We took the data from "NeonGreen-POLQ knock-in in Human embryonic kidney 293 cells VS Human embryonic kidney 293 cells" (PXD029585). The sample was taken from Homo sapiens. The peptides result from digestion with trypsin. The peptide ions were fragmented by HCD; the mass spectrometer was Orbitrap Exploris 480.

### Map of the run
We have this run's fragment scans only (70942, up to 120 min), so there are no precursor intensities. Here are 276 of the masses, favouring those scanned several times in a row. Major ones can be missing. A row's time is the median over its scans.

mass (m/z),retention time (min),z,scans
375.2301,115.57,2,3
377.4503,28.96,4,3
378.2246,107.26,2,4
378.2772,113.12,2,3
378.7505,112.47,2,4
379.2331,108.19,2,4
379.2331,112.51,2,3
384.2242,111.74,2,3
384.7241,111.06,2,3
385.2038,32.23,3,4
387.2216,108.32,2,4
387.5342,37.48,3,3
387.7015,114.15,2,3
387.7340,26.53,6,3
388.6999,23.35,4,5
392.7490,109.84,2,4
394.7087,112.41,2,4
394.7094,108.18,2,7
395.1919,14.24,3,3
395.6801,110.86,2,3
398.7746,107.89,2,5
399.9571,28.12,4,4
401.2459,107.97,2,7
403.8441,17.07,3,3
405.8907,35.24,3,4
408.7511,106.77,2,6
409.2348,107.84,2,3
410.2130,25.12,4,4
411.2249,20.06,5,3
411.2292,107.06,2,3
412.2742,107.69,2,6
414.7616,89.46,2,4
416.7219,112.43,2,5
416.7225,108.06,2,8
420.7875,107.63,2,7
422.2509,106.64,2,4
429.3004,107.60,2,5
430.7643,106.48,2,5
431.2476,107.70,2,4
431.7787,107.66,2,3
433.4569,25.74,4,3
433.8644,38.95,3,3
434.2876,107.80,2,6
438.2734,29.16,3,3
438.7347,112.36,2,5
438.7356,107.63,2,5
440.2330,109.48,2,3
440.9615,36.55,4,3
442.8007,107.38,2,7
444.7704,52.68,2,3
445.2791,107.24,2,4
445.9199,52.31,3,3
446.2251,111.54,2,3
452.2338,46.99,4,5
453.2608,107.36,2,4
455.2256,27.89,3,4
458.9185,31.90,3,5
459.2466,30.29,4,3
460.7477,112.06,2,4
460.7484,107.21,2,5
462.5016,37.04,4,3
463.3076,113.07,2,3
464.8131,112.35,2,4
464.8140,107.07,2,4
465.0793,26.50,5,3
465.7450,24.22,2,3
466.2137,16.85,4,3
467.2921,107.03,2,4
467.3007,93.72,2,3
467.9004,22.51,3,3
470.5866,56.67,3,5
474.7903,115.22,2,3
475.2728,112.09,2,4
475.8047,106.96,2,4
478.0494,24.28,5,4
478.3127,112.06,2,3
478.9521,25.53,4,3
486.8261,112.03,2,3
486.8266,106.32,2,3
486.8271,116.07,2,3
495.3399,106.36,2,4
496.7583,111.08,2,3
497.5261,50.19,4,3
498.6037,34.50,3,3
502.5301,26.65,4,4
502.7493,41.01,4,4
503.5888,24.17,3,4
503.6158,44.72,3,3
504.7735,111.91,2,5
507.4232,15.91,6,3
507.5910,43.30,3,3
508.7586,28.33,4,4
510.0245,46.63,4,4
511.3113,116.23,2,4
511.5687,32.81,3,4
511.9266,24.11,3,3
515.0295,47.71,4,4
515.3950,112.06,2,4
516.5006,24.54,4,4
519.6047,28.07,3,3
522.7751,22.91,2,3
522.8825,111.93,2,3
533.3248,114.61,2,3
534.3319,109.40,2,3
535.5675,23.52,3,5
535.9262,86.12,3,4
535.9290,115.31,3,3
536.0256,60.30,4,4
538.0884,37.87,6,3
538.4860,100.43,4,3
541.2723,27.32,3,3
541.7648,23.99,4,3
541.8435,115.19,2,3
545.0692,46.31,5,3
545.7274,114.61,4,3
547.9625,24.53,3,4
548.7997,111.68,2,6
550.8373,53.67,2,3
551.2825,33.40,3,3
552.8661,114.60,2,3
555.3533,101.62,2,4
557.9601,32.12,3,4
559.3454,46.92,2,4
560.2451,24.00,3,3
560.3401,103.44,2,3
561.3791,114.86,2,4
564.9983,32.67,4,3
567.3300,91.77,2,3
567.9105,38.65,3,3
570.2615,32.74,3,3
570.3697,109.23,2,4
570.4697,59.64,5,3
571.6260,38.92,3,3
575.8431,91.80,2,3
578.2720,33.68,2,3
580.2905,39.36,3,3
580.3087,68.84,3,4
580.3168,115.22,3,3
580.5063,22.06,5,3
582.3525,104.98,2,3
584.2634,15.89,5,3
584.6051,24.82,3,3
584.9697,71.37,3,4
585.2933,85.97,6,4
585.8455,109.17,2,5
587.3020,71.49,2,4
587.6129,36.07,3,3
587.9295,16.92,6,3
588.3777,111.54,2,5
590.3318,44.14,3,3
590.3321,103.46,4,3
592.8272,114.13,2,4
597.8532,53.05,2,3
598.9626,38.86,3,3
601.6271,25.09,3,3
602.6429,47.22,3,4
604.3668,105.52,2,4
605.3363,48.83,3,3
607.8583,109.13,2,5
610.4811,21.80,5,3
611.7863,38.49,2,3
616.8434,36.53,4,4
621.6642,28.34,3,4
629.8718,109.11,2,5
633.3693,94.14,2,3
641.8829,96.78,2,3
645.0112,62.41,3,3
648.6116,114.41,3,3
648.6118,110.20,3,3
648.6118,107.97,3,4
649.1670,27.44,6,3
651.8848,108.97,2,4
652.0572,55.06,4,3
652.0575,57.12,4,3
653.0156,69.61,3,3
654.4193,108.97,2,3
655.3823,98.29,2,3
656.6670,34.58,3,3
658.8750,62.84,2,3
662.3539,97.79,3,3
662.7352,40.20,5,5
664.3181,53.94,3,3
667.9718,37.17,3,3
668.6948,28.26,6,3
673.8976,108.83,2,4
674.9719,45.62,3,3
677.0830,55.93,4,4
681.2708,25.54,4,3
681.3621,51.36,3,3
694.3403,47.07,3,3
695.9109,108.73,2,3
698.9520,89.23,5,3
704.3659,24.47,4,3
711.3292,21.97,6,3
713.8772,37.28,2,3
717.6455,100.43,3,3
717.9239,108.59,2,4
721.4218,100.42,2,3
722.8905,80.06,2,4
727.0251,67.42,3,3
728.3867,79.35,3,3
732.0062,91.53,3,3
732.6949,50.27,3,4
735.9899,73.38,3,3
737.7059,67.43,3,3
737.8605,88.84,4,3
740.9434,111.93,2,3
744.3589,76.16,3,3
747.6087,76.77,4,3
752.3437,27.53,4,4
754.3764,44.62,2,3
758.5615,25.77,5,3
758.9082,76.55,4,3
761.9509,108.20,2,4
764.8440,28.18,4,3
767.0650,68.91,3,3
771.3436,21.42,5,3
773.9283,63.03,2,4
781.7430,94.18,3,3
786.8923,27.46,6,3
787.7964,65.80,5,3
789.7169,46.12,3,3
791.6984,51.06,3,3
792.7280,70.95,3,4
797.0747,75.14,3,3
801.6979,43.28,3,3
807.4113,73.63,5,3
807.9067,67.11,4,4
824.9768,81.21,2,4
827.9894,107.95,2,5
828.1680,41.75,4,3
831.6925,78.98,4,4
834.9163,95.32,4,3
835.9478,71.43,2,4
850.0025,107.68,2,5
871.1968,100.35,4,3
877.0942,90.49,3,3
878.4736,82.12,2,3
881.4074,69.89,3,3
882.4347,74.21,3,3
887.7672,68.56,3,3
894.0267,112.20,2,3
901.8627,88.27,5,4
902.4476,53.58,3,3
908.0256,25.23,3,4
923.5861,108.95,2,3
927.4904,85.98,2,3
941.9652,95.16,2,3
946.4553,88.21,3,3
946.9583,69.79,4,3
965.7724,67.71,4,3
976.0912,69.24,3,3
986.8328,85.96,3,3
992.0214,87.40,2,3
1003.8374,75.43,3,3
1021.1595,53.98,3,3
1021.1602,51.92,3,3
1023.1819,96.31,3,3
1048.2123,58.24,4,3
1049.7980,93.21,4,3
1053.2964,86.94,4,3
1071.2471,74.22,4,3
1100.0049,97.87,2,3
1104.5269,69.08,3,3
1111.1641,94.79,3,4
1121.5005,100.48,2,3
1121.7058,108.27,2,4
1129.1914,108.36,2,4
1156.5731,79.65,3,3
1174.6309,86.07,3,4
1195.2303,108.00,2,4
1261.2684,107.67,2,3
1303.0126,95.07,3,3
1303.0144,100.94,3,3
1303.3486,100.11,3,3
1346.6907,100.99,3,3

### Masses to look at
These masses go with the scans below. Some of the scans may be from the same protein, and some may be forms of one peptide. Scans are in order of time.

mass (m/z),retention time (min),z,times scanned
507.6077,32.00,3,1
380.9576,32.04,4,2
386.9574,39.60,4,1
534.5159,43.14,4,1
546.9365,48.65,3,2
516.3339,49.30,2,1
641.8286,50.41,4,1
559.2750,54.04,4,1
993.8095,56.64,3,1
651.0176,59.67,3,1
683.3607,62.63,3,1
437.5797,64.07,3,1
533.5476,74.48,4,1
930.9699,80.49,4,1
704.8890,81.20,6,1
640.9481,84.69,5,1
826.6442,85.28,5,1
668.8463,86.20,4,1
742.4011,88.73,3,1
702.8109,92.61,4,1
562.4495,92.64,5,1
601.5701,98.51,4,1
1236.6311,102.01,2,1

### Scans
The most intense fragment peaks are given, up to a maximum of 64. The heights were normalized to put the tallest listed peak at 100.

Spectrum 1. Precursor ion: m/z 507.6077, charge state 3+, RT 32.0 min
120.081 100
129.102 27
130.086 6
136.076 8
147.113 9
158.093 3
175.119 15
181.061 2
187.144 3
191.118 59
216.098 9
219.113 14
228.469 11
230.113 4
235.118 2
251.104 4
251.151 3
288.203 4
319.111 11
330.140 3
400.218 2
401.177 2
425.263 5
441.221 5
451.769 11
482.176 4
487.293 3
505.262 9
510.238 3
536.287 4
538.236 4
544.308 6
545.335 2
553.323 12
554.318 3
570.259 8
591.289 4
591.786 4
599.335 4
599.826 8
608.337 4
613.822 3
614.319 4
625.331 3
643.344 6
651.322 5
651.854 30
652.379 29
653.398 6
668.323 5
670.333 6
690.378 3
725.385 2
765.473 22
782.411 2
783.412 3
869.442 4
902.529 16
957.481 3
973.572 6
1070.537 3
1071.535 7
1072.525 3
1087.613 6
Top hit: AFSQNAHLVQHLR (confident)
Source protein: Zinc finger protein 570 (ZNF570, Q96NI8)
Annotated peaks: 120.081 imm. F; 158.093 y1-NH3; 175.119 y1; 191.118 a2; 216.098 internal SQ; 219.113 b2; 251.151 internal HL; 288.203 y2; 330.140 internal SQN; 401.177 internal SQNA; 425.263 y3; 451.769 y7++; 487.293 y8++; 536.287 y4-NH3; 544.308 y9++; 553.323 y4; 599.826 y10-NH3++; 608.337 y10++; 643.344 y11-NH3++; 651.854 y11++; 725.385 y12++; 765.473 y6; 902.529 y7; 973.572 y8; 1087.613 y9
Probably co-isolated: AFTQNSSLVEHER, 3+, precursor 506.58. Ions: 441.221 y3; 570.259 y4; 782.411 y6; 869.442 y7

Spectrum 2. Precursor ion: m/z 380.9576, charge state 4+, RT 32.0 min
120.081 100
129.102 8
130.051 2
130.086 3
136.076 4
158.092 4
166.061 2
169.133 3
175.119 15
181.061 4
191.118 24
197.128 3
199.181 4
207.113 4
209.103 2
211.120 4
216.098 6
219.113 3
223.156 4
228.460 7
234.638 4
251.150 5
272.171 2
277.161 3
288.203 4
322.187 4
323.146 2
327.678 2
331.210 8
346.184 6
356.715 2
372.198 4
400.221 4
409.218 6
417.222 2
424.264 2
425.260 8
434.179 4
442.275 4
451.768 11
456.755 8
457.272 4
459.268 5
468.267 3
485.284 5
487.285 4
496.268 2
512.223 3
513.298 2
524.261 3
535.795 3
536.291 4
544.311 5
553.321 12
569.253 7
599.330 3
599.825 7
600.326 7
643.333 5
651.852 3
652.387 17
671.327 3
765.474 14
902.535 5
Same neutral mass as scan 1, at another charge and at about the same time. Shared peaks include scan 1's y3, y4, y6, y7, y7++, y8++, y9++ and y11++.
Top hit: AFSQNAHLVQHLR (confident)
Source protein: Zinc finger protein 570 (ZNF570, Q96NI8)
Annotated peaks: 120.081 imm. F; 158.092 y1-NH3; 175.119 y1; 191.118 a2; 209.103 internal AH; 216.098 internal SQ; 219.113 b2; 223.156 internal HL-CO; 251.150 internal HL; 277.161 y4++; 288.203 y2; 322.187 internal AHL; 323.146 internal NAH; 425.260 y3; 451.768 y7++; 487.285 y8++; 535.795 y9-NH3++; 536.291 y4-NH3; 544.311 y9++; 553.321 y4; 599.825 y10-NH3++; 600.326 y10-NH3++ M+1; 643.333 y11-NH3++; 651.852 y11++; 652.387 y5; 765.474 y6; 902.535 y7
Probably co-isolated: YRGFFHGVR, 3+, precursor 380.20. Ions: 331.210 y3; 468.267 y4; 524.261 b4; 671.327 b5

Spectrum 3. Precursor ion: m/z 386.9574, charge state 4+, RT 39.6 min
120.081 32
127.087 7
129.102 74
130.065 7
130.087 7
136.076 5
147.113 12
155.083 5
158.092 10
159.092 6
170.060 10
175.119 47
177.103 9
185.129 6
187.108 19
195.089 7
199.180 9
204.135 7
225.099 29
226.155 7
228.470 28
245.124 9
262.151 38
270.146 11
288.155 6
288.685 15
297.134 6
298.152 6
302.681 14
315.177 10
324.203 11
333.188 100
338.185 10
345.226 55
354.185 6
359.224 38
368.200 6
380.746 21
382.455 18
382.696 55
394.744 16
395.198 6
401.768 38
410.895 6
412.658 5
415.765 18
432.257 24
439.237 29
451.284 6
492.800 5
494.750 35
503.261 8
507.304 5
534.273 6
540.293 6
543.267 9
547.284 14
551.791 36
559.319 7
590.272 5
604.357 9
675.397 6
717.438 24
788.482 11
Top hit: QWKPQLGFNRDR (confident)
Source protein: 5'-3' exoribonuclease 2 (XRN2, Q9H0D6)
Annotated peaks: 120.081 imm. F; 158.092 y1-NH3; 159.092 imm. W; 175.119 y1; 297.134 b2-H2O; 354.185 y5++; 368.200 y9+++; 382.455 precursor-H2O++++; 382.696 y6++; 410.895 y10+++; 439.237 y7++; 494.750 y8-NH3++; 503.261 y8++; 540.293 b4; 543.267 y4-NH3; 551.791 y9++

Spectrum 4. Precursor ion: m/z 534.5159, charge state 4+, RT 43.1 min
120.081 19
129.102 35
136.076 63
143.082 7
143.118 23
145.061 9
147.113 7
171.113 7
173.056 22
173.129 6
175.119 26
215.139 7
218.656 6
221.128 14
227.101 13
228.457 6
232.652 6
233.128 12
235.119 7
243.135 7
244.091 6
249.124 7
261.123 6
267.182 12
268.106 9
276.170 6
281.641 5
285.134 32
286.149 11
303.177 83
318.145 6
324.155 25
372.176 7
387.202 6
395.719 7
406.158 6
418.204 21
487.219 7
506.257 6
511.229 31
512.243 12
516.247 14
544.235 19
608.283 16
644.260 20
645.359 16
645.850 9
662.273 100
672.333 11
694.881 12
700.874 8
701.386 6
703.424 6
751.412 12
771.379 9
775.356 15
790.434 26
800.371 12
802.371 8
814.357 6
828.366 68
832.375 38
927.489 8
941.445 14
Top hit: DGASCAELVSFKHPHVANPR (fairly confident)
Source protein: PCI domain-containing protein 2 (PCID2, Q5JVF3)
Annotated peaks: 120.081 imm. F; 145.061 a2; 173.056 b2; 175.119 y1; 244.091 b3; 372.176 internal HPH; 387.202 y7-NH3++; 395.719 y7++; 694.881 y12++; 751.412 y13++; 790.434 y7; 828.366 b9-H2O; 927.489 y8
Probably co-isolated: FHPEPYGLEDDQR, 3+, precursor 534.91. Ions: 285.134 b2; 303.177 y2; 418.204 y3; 511.229 b4; 608.283 b5; 662.273 y5; 775.356 y6; 832.375 y7; 941.445 b8

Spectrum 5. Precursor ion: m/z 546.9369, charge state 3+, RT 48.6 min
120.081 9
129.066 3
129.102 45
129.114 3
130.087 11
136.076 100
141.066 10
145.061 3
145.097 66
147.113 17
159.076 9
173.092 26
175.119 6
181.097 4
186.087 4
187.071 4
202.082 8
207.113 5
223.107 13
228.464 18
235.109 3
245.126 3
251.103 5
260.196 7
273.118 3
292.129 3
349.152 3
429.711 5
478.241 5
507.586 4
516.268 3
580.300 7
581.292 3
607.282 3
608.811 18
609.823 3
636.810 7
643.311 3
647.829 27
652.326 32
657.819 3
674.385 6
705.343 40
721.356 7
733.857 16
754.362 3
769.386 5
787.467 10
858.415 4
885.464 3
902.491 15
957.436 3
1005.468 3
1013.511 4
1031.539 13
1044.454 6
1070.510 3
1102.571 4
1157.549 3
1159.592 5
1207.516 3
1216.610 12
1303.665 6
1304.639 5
Top hit: TAYSGGAEDLERELK (confident)
Source protein: RNA-binding motif protein, X-linked 2 (RBMX2, Q9Y388)
Annotated peaks: 129.066 internal GA; 129.102 y1-H2O; 129.114 imm. R; 130.087 y1-NH3; 136.076 imm. Y; 145.061 internal SG; 145.097 a2; 147.113 y1; 173.092 b2; 186.087 internal GGA; 202.082 internal SGG; 207.113 internal AY-CO; 223.107 internal YS-CO; 235.109 internal AY; 251.103 internal YS; 260.196 y2; 273.118 internal SGGA; 516.268 y8++; 580.300 y10++; 608.811 y11++; 652.326 y12++; 674.385 y5; 733.857 y13++; 787.467 y6; 885.464 y7-NH3; 902.491 y7; 1031.539 y8; 1102.571 y9; 1159.592 y10; 1216.610 y11

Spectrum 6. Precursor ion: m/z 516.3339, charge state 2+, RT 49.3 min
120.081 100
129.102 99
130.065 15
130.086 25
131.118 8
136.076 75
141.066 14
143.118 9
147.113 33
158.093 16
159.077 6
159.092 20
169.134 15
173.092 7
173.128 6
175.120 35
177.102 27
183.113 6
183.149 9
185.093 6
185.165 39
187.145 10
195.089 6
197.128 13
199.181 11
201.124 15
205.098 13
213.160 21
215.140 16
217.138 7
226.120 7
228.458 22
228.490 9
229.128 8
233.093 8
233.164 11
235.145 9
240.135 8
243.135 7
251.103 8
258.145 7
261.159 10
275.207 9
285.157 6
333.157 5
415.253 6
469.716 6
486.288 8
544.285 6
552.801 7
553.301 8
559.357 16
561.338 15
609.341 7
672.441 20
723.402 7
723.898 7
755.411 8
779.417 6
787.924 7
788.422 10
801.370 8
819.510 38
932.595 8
Top hit: VLFLGNLKK (confident)
Source protein: Coronin-2A (CORO2A, Q92828)
Annotated peaks: 120.081 imm. F; 129.102 y1-H2O; 130.086 y1-NH3; 147.113 y1; 185.165 a2; 213.160 b2; 275.207 y2; 285.157 internal LGN; 559.357 y5; 672.441 y6; 819.510 y7; 932.595 y8

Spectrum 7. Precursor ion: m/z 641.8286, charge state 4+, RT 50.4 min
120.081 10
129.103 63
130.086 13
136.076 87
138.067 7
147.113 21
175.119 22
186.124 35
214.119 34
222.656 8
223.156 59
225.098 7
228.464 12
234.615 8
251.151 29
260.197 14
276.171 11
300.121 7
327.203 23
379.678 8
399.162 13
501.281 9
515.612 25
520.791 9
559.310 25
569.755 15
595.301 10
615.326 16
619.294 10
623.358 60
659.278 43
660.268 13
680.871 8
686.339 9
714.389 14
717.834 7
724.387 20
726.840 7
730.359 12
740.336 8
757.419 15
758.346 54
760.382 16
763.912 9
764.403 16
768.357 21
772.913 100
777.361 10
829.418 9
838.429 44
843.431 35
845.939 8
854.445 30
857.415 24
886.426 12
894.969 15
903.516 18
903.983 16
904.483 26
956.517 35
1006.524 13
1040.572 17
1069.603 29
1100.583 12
Top hit: HSSSPYVVYPSDKPFLNSDLRR (confident)
Source protein: Centrosomal protein of 57 kDa (CEP57, Q86XR8)
Annotated peaks: 120.081 imm. F; 136.076 imm. Y; 175.119 y1; 222.656 y3++; 225.098 b2; 300.121 internal PSD; 379.678 b7++; 399.162 b4; 515.612 y13+++; 559.310 y9++; 623.358 y10++; 659.278 b6; 680.871 y11++; 724.387 y12++; 740.336 b7-H2O; 758.346 b7; 763.912 y13-H2O++; 764.403 y13-NH3++; 772.913 y13++; 829.418 a8; 845.939 y14-NH3++; 854.445 y14++; 857.415 b8; 894.969 y15-H2O++; 903.983 y15++; 904.483 y15++ M+1; 1100.583 y9-NH3

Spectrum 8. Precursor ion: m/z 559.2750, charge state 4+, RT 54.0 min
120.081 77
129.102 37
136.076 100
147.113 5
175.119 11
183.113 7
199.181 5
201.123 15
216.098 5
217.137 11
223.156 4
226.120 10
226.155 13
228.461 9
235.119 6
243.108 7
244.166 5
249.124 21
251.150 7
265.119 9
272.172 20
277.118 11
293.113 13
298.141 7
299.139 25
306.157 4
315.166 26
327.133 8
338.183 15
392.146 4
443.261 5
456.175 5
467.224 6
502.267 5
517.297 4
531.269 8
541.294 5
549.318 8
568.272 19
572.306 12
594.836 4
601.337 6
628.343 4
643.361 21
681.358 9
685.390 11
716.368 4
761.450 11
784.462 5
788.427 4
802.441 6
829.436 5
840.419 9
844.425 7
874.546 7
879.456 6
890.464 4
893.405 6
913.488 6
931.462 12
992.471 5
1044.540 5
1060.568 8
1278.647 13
Top hit: YYEVSADKPHLSYLTEYR (confident)
Source protein: Coronin-2A (CORO2A, Q92828)
Annotated peaks: 136.076 imm. Y; 175.119 y1; 299.139 a2; 327.133 b2; 338.183 y2; 456.175 b3; 467.224 y3; 568.272 y4; 681.358 y5; 840.419 y14++; 844.425 y6; 931.462 y7; 1044.540 y8; 1278.647 y10
Probably co-isolated: FEDPKFEVIEKPQA, 3+, precursor 559.62. Ions: 277.118 b2; 315.166 y3; 392.146 b3; 443.261 y4; 572.306 y5; 685.390 y6; 784.462 y7; 893.405 b7; 992.471 b8; 1060.568 y9

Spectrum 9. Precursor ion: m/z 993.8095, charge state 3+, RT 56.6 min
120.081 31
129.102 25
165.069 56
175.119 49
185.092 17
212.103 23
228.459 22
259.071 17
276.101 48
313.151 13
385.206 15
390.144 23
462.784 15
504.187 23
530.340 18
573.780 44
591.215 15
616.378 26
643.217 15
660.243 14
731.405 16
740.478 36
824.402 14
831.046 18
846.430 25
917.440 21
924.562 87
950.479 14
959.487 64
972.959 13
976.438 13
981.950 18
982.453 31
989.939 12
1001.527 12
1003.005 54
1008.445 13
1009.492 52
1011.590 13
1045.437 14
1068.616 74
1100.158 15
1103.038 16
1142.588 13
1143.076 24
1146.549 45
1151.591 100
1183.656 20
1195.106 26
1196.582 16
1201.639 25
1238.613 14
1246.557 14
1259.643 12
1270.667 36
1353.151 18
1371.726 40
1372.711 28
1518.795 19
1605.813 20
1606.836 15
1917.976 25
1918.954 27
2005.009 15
Top hit: M[Oxidation]QNNSSPSISPNTSFTSDGSPSPLGGIKR (confident)
Source protein: 5'-3' exoribonuclease 2 (XRN2, Q9H0D6)
Annotated peaks: 120.081 imm. F; 175.119 y1; 185.092 internal SP; 212.103 b2-CH4SO; 259.071 b2-NH3; 276.101 b2; 313.151 internal PNT; 385.206 internal SPSI; 390.144 b3; 462.784 y9++; 504.187 b4; 530.340 y5; 591.215 b5; 660.243 b6-H2O; 740.478 y7; 924.562 y9; 950.479 y19-H2O++; 959.487 y19++; 1003.005 y20++; 1011.590 y10; 1045.437 b10-NH3; 1068.616 y11; 1142.588 y23-H2O++; 1143.076 y23-NH3++; 1151.591 y23++; 1183.656 y12; 1195.106 y24++; 1238.613 y25++; 1270.667 y13; 1371.726 y14; 1518.795 y15; 1605.813 y16; 1917.976 y19; 2005.009 y20

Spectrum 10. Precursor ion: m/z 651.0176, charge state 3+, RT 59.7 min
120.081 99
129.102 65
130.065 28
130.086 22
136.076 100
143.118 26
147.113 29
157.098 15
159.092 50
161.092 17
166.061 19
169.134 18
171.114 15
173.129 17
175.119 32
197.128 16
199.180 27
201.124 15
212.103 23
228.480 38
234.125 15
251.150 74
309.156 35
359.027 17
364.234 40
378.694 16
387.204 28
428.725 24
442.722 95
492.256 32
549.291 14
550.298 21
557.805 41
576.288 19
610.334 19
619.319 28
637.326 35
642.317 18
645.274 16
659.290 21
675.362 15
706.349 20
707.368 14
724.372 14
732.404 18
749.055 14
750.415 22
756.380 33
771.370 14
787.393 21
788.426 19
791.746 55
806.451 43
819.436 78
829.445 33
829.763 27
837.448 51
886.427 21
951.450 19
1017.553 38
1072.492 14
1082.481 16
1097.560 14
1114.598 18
Top hit: IHIGESLSPPNPVNHQVL (confident)
Source protein: Zinc finger protein 570 (ZNF570, Q96NI8)
Annotated peaks: 251.150 b2; 309.156 internal PPN; 364.234 b3; 549.291 y10-NH3++; 550.298 b5; 557.805 y10++; 576.288 internal PVNHQ; 610.334 y5; 619.319 b6-H2O; 637.326 b6; 675.362 internal PVNHQV; 732.404 b7-H2O; 750.415 b7; 806.451 y7; 819.436 b8-H2O; 837.448 b8; 1017.553 y9; 1114.598 y10

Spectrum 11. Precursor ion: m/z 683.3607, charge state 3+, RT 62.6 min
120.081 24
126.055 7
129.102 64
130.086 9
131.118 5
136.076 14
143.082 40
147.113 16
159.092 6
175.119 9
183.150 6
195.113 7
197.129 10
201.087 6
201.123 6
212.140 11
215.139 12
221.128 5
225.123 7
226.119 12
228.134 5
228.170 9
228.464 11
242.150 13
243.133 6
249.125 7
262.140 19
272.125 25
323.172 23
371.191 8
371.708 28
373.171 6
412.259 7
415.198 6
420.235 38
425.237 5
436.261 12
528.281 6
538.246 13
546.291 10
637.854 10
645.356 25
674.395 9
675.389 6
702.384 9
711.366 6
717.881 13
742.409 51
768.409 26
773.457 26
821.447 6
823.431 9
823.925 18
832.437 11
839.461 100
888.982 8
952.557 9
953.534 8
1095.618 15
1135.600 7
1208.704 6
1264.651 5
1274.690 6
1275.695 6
Top hit: AAELQTGLETNRLIFEDK (confident)
Source protein: Centrosomal protein of 57 kDa (CEP57, Q86XR8)
Annotated peaks: 120.081 imm. F; 129.102 y1-H2O; 130.086 y1-NH3; 143.082 b2; 147.113 y1; 262.140 y2; 272.125 b3; 371.191 internal ELQ; 373.171 y3-H2O; 538.246 y4; 717.881 y12++; 768.409 y13++; 823.431 y14-H2O++; 823.925 y14-NH3++; 832.437 y14++; 888.982 y15++; 1135.600 y9; 1264.651 y10
Probably co-isolated: VKPTFSLPPQLPPPVNTSK, 3+, precursor 683.06. Ions: 228.170 b2; 645.356 y6; 742.409 y7; 773.457 b7; 839.461 y8; 1095.618 b10; 1208.704 b11

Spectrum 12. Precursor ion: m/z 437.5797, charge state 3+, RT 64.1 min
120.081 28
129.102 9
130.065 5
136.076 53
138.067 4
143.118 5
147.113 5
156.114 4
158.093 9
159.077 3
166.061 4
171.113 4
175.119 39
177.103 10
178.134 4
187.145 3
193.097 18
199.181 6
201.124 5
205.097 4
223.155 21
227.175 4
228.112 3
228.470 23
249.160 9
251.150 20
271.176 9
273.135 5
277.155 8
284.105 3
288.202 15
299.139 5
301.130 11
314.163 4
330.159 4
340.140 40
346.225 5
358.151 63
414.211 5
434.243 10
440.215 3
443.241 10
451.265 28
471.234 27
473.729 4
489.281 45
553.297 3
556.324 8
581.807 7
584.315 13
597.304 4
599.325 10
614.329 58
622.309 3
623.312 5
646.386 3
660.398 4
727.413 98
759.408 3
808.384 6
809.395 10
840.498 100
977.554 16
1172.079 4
Top hit: IGYHLLYYLR (confident)
Source protein: Integrator complex subunit 3 (INTS3, Q68E01)
Annotated peaks: 136.076 imm. Y; 143.118 a2; 158.093 y1-NH3; 171.113 b2; 175.119 y1; 199.181 internal LL-CO; 223.155 internal HL-CO; 227.175 internal LL; 249.160 internal LY-CO; 251.150 internal HL; 271.176 y2-NH3; 273.135 internal YH-CO; 277.155 internal LY; 288.202 y2; 301.130 internal YH; 358.151 internal GYH; 414.211 internal YHL; 434.243 y3-NH3; 440.215 internal LYY; 443.241 a4; 451.265 y3; 471.234 b4; 489.281 y7++; 556.324 a5; 584.315 b5; 597.304 y4-NH3; 599.325 y9++; 614.329 y4; 727.413 y5; 840.498 y6; 977.554 y7

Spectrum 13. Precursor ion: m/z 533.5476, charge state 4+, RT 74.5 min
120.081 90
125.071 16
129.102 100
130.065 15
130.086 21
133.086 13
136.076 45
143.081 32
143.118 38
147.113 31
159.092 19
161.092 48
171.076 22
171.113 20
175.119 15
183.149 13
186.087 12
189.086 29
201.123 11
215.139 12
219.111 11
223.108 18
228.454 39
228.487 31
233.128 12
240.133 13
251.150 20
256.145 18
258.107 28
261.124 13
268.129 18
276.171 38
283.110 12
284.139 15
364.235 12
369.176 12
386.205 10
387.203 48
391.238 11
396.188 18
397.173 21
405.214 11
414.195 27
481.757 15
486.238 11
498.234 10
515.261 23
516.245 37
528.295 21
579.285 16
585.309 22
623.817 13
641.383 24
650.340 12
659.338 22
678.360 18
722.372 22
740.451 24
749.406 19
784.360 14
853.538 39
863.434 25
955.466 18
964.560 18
Top hit: STSPSHAVVANVQLVLHLMK (fairly confident)
Source protein: Centrosomal protein of 57 kDa (CEP57, Q86XR8)
Annotated peaks: 129.102 y1-H2O; 130.086 y1-NH3; 147.113 y1; 161.092 a2; 171.076 b2-H2O; 189.086 b2; 258.107 b3-H2O; 261.124 y2-NH3; 364.235 internal LHL; 391.238 y3; 528.295 y4; 641.383 y5; 740.451 y6; 853.538 y7; 964.560 y8-NH3

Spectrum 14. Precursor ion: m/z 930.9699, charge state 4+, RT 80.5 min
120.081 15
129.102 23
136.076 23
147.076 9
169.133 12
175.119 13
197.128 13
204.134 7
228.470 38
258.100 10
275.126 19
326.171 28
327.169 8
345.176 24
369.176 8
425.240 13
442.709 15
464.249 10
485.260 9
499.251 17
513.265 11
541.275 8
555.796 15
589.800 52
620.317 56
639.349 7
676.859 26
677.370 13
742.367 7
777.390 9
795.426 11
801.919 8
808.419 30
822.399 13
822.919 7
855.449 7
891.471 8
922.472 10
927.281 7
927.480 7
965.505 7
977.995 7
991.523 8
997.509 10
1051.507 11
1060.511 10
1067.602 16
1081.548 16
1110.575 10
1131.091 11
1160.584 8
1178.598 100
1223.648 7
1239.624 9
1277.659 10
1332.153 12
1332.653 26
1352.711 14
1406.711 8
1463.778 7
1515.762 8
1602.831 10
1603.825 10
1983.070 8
Top hit: HHPLHDFILELYQTGSTEPVEVPPELCHGIQGK (confident)
Source protein: 5'-3' exoribonuclease 2 (XRN2, Q9H0D6)
Annotated peaks: 120.081 imm. F; 129.102 y1-H2O; 136.076 imm. Y; 169.133 internal PV-CO; 197.128 internal PV; 204.134 y2; 275.126 b2; 326.171 internal EPV; 369.176 b6++; 425.240 internal PVEV; 442.709 b7++; 485.260 b4; 499.251 b8++; 541.275 y10++; 555.796 b9++; 589.800 y11++; 620.317 b10++; 639.349 y6; 676.859 b11++; 742.367 y7; 801.919 y15++; 855.449 y8; 997.509 b8; 1051.507 b18-NH3++; 1081.548 y10; 1110.575 b9; 1160.584 y11-H2O; 1178.598 y11; 1239.624 b10; 1277.659 y12; 1352.711 b11; 1406.711 y13; 1515.762 b12; 1602.831 y15; 1603.825 y15 M+1

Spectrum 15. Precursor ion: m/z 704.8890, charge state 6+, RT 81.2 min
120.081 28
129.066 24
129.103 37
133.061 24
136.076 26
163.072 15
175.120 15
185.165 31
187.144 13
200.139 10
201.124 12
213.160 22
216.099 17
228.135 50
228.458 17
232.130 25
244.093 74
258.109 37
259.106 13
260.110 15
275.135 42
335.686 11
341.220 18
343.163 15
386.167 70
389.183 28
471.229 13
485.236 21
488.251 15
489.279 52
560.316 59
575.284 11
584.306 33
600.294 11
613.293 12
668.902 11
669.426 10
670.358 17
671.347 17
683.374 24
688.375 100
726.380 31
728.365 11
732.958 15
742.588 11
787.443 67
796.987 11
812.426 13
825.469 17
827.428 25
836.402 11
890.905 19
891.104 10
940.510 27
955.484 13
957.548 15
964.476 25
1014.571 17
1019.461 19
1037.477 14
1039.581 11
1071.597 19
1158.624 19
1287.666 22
Top hit: no reliable match

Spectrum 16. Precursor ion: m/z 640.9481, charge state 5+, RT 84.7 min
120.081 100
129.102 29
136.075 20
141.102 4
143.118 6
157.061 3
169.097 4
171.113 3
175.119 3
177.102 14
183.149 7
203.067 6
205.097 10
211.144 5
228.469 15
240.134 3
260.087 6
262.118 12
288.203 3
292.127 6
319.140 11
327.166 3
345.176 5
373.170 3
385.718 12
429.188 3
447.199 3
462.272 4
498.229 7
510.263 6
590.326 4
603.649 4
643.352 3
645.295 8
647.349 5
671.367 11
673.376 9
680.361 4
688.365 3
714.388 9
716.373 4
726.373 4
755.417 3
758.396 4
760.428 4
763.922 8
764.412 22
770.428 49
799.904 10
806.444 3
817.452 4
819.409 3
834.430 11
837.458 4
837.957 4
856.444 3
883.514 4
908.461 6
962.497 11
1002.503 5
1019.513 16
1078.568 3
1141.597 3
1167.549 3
Top hit: GTKPFKPLEQLMGVFPAASGNFLPPSWRK (fairly confident)
Source protein: 5'-3' exoribonuclease 2 (XRN2, Q9H0D6)
Annotated peaks: 120.081 imm. F; 129.102 y1-H2O; 141.102 internal PA-CO; 169.097 internal PA; 183.149 internal PL-CO; 211.144 internal PL; 240.134 internal PAA; 262.118 internal NF; 319.140 internal GNF; 327.166 internal PAAS; 385.718 y6++; 498.229 internal PAASGN; 673.376 y5; 680.361 y12++; 714.388 b13++; 755.417 b14-NH3++; 763.922 b14++; 764.412 y14++; 770.428 y6; 837.458 b15++; 837.957 b15++ M+1; 883.514 y7

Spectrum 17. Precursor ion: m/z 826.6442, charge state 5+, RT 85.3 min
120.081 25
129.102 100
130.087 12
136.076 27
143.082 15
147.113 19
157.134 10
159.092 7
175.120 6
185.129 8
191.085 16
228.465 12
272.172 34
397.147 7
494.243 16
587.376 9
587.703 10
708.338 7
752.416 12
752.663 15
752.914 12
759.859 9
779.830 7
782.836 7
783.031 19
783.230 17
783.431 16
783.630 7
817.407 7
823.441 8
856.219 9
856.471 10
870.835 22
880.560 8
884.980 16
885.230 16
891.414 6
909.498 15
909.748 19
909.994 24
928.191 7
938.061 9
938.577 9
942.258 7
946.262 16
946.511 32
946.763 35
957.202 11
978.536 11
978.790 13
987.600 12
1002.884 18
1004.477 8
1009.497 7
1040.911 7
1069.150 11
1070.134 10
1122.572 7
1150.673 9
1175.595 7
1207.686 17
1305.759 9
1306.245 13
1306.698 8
Top hit: no peptide assigned

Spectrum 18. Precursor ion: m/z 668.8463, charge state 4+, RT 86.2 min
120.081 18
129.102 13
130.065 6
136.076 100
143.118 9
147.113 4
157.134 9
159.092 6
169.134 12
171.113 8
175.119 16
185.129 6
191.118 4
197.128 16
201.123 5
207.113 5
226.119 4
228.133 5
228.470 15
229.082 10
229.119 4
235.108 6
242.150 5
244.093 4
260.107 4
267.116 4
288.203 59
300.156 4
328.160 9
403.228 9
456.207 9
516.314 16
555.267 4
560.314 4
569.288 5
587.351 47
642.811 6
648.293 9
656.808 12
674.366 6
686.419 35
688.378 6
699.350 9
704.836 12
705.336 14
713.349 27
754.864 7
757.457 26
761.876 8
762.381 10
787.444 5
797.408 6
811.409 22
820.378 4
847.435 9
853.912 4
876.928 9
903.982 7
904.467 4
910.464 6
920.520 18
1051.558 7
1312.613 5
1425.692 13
Top hit: AFQAHKEENWALPVMYAVALDLR (confident)
Source protein: PCI domain-containing protein 2 (PCID2, Q5JVF3)
Annotated peaks: 120.081 imm. F; 136.076 imm. Y; 143.118 internal AV-CO; 157.134 internal AL-CO; 159.092 imm. W; 169.134 internal PV-CO; 171.113 internal AV; 175.119 y1; 185.129 internal AL; 191.118 a2; 197.128 internal PV; 201.123 internal LD-CO; 207.113 internal YA-CO; 229.119 internal LD; 235.108 internal YA; 242.150 internal AVA; 244.093 internal EN; 288.203 y2; 300.156 internal ALD; 403.228 y3; 516.314 y4; 555.267 b5; 587.351 y5; 648.293 b11-NH3++; 656.808 b11++; 686.419 y6; 704.836 b12-NH3++; 705.336 b12-NH3++ M+1; 713.349 b12++; 757.457 y7; 761.876 b13++; 762.381 b13++ M+1; 811.409 b14++; 876.928 b15++; 920.520 y8; 1051.558 y9; 1312.613 b11; 1425.692 b12

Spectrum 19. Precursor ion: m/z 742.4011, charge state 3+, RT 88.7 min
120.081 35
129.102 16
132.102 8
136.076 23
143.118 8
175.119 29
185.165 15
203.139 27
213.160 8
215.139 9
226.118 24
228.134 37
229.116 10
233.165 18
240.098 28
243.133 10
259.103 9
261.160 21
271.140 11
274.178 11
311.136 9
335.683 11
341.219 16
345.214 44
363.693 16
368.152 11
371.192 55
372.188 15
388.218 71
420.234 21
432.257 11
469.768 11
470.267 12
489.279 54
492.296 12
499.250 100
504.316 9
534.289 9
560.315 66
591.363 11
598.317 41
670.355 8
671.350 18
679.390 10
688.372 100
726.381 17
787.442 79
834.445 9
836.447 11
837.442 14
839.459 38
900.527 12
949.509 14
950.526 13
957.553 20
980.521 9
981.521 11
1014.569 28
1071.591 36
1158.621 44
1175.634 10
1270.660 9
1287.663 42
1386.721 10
Top hit: unidentified

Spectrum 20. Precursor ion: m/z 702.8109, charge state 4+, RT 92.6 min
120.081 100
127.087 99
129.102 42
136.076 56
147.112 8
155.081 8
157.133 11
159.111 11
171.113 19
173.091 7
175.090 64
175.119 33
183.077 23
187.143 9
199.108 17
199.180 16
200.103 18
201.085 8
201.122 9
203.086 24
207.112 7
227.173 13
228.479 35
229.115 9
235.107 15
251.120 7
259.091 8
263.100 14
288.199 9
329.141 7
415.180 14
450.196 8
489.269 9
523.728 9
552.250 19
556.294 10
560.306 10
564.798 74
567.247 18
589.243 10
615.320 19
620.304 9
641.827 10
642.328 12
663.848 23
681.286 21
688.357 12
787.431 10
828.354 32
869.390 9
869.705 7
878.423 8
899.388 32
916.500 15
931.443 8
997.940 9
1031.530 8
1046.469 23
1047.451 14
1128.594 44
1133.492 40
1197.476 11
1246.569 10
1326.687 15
Top hit: AMFDSDFKQAEEYLSFAFEHCHR (fairly confident)
Source protein: PCI domain-containing protein 2 (PCID2, Q5JVF3)
Annotated peaks: 120.081 imm. F; 136.076 imm. Y; 175.090 a2; 175.119 y1; 203.086 b2; 329.141 internal QAE; 415.180 y3; 450.196 y7++; 523.728 y8++; 552.250 y4; 567.247 y9++; 681.286 y5; 828.354 y6; 869.390 y21+++; 899.388 y7; 1046.469 y8; 1133.492 y9; 1246.569 y10

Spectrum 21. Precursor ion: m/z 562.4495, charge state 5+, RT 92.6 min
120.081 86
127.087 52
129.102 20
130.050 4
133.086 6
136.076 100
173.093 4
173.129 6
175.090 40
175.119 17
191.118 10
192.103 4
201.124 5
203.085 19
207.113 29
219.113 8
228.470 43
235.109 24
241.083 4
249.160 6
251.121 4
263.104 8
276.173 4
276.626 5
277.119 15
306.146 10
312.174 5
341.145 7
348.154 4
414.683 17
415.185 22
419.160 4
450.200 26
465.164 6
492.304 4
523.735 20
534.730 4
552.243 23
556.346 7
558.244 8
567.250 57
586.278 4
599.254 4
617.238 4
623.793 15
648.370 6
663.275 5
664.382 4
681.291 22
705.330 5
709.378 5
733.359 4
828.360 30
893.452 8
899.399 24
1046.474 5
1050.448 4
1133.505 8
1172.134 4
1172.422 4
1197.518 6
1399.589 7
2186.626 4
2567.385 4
Same neutral mass as scan 20, at another charge and at about the same time. Recurring here: that scan's y5, y6, y7, y7++, y8, y8++, y9 and y9++.
Top hit: AMFDSDFKQAEEYLSFAFEHCHR (confident)
Source protein: PCI domain-containing protein 2 (PCID2, Q5JVF3)
Annotated peaks: 120.081 imm. F; 136.076 imm. Y; 173.129 internal LS-CO; 175.090 a2; 175.119 y1; 191.118 internal FA-CO; 201.124 internal LS; 203.085 b2; 207.113 internal SF-CO; 219.113 internal FA; 235.109 internal SF; 263.104 internal FD; 276.626 y4++; 277.119 internal FE; 306.146 internal SFA; 312.174 y2; 341.145 y5++; 348.154 internal AFE; 414.683 y6++; 415.185 y3; 450.200 y7++; 465.164 internal FDSD; 523.735 y8++; 552.243 y4; 558.244 y9-H2O++; 567.250 y9++; 623.793 y10++; 663.275 y5-H2O; 681.291 y5; 705.330 y11++; 828.360 y6; 899.399 y7; 1046.474 y8; 1133.505 y9; 1197.518 b20++; 1399.589 b12

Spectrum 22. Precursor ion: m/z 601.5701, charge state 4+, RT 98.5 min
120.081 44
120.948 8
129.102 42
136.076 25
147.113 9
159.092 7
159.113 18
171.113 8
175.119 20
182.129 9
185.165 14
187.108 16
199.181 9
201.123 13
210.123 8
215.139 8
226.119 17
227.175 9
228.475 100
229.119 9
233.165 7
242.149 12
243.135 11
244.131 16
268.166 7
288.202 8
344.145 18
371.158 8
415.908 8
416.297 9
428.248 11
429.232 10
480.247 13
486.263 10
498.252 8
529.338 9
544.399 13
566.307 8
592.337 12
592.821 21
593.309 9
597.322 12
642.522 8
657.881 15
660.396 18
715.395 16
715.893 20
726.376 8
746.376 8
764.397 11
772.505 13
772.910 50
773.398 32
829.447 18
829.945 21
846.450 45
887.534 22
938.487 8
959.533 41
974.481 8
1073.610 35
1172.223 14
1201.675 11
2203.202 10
Top hit: VSVLESMIDDLQWDIDKIRK (confident)
Source protein: E3 ubiquitin-protein ligase BRE1A (RNF20, Q5VTR2)
Annotated peaks: 129.102 y1-H2O; 147.113 y1; 159.092 imm. W; 159.113 a2; 187.108 b2; 268.166 b3-H2O; 344.145 internal IDD; 416.297 y3; 429.232 internal SVLE; 544.399 y4; 592.337 y9-H2O++; 592.821 y9-NH3++; 597.322 precursor-NH3++++; 657.881 y10++; 715.395 y11++; 715.893 y11++ M+1; 746.376 b7; 764.397 y12-NH3++; 772.505 y6; 772.910 y12++; 829.447 y13++; 829.945 y13++ M+1; 887.534 y7; 938.487 y15++; 974.481 b9; 1073.610 y8; 1201.675 y9

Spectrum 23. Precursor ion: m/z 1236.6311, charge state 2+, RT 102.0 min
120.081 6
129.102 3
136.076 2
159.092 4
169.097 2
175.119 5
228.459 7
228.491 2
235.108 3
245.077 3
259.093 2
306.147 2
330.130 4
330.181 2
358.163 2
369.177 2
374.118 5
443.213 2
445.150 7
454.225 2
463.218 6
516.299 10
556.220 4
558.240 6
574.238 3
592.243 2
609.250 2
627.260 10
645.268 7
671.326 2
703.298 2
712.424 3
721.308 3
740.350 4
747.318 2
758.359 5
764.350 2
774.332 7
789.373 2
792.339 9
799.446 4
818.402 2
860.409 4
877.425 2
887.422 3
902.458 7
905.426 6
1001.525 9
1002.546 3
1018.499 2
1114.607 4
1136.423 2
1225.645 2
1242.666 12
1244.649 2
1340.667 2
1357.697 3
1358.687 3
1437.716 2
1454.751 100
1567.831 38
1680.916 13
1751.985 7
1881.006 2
Top hit: FSLDEEAILPDQIVCSPVPMLR (confident)
Source protein: 5'-3' exoribonuclease 2 (XRN2, Q9H0D6)
Annotated peaks: 120.081 imm. F; 175.119 y1; 235.108 b2; 245.077 internal DE; 259.093 internal EE; 330.130 internal EEA; 330.181 b3-H2O; 358.163 internal LDE; 374.118 internal DEE; 443.213 internal EEAI; 463.218 b4; 516.299 y4; 703.298 b6-H2O; 712.424 y6; 721.308 b6; 764.350 a7; 774.332 b7-H2O; 792.339 b7; 799.446 y7; 877.425 a8; 887.422 b8-H2O; 902.458 y8; 905.426 b8; 1001.525 y9; 1018.499 b9; 1114.607 y10; 1225.645 y11-NH3; 1242.666 y11; 1340.667 y12-NH3; 1357.697 y12; 1437.716 y13-NH3; 1454.751 y13; 1567.831 y14; 1680.916 y15; 1881.006 y17

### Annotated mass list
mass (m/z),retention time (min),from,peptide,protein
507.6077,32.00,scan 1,AFSQNAHLVQHLR,ZNF570
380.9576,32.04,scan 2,AFSQNAHLVQHLR,ZNF570
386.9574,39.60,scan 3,QWKPQLGFNRDR,XRN2
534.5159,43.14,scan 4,DGASCAELVSFKHPHVANPR,PCID2
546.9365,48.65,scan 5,TAYSGGAEDLERELK,RBMX2
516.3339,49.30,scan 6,VLFLGNLKK,CORO2A
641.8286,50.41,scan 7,HSSSPYVVYPSDKPFLNSDLRR,CEP57
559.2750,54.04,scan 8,YYEVSADKPHLSYLTEYR,CORO2A
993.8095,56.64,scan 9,M[Oxidation]QNNSSPSISPNTSFTSDGSPSPLGGIKR,XRN2
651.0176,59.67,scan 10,IHIGESLSPPNPVNHQVL,ZNF570
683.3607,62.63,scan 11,AAELQTGLETNRLIFEDK,CEP57
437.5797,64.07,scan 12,IGYHLLYYLR,INTS3
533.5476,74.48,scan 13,STSPSHAVVANVQLVLHLMK,CEP57
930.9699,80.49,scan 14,HHPLHDFILELYQTGSTEPVEVPPELCHGIQGK,XRN2
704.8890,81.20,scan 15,unknown,-
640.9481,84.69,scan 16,GTKPFKPLEQLMGVFPAASGNFLPPSWRK,XRN2
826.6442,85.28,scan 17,unknown,-
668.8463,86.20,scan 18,AFQAHKEENWALPVMYAVALDLR,PCID2
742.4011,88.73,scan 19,unknown,-
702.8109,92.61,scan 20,AMFDSDFKQAEEYLSFAFEHCHR,PCID2
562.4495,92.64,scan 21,AMFDSDFKQAEEYLSFAFEHCHR,PCID2
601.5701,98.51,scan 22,VSVLESMIDDLQWDIDKIRK,RNF20
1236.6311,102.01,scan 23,FSLDEEAILPDQIVCSPVPMLR,XRN2

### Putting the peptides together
- Scans 1, 2 and 10: 2 peptides of Zinc finger protein 570 (ZNF570, Q96NI8). These scans cover residues 282-294 and 519-536 of its 536 residues.
- Scans 3, 9, 14, 16 and 23: 5 peptides of 5'-3' exoribonuclease 2 (XRN2, Q9H0D6). These scans cover residues 466-494, 588-616, 689-743 and 794-805 of its 950 residues.
- Scans 4, 18, 20 and 21: 3 peptides of PCI domain-containing protein 2 (PCID2, Q5JVF3). These scans cover residues 21-40, 94-116 and 220-242 of its 399 residues.
- Scans 6 and 8: 2 peptides of Coronin-2A (CORO2A, Q92828). These scans cover residues 228-236 and 297-314 of its 525 residues.
- Scans 7, 11 and 13: 3 peptides of Centrosomal protein of 57 kDa (CEP57, Q86XR8). These scans cover residues 31-52, 231-248 and 296-315 of its 500 residues.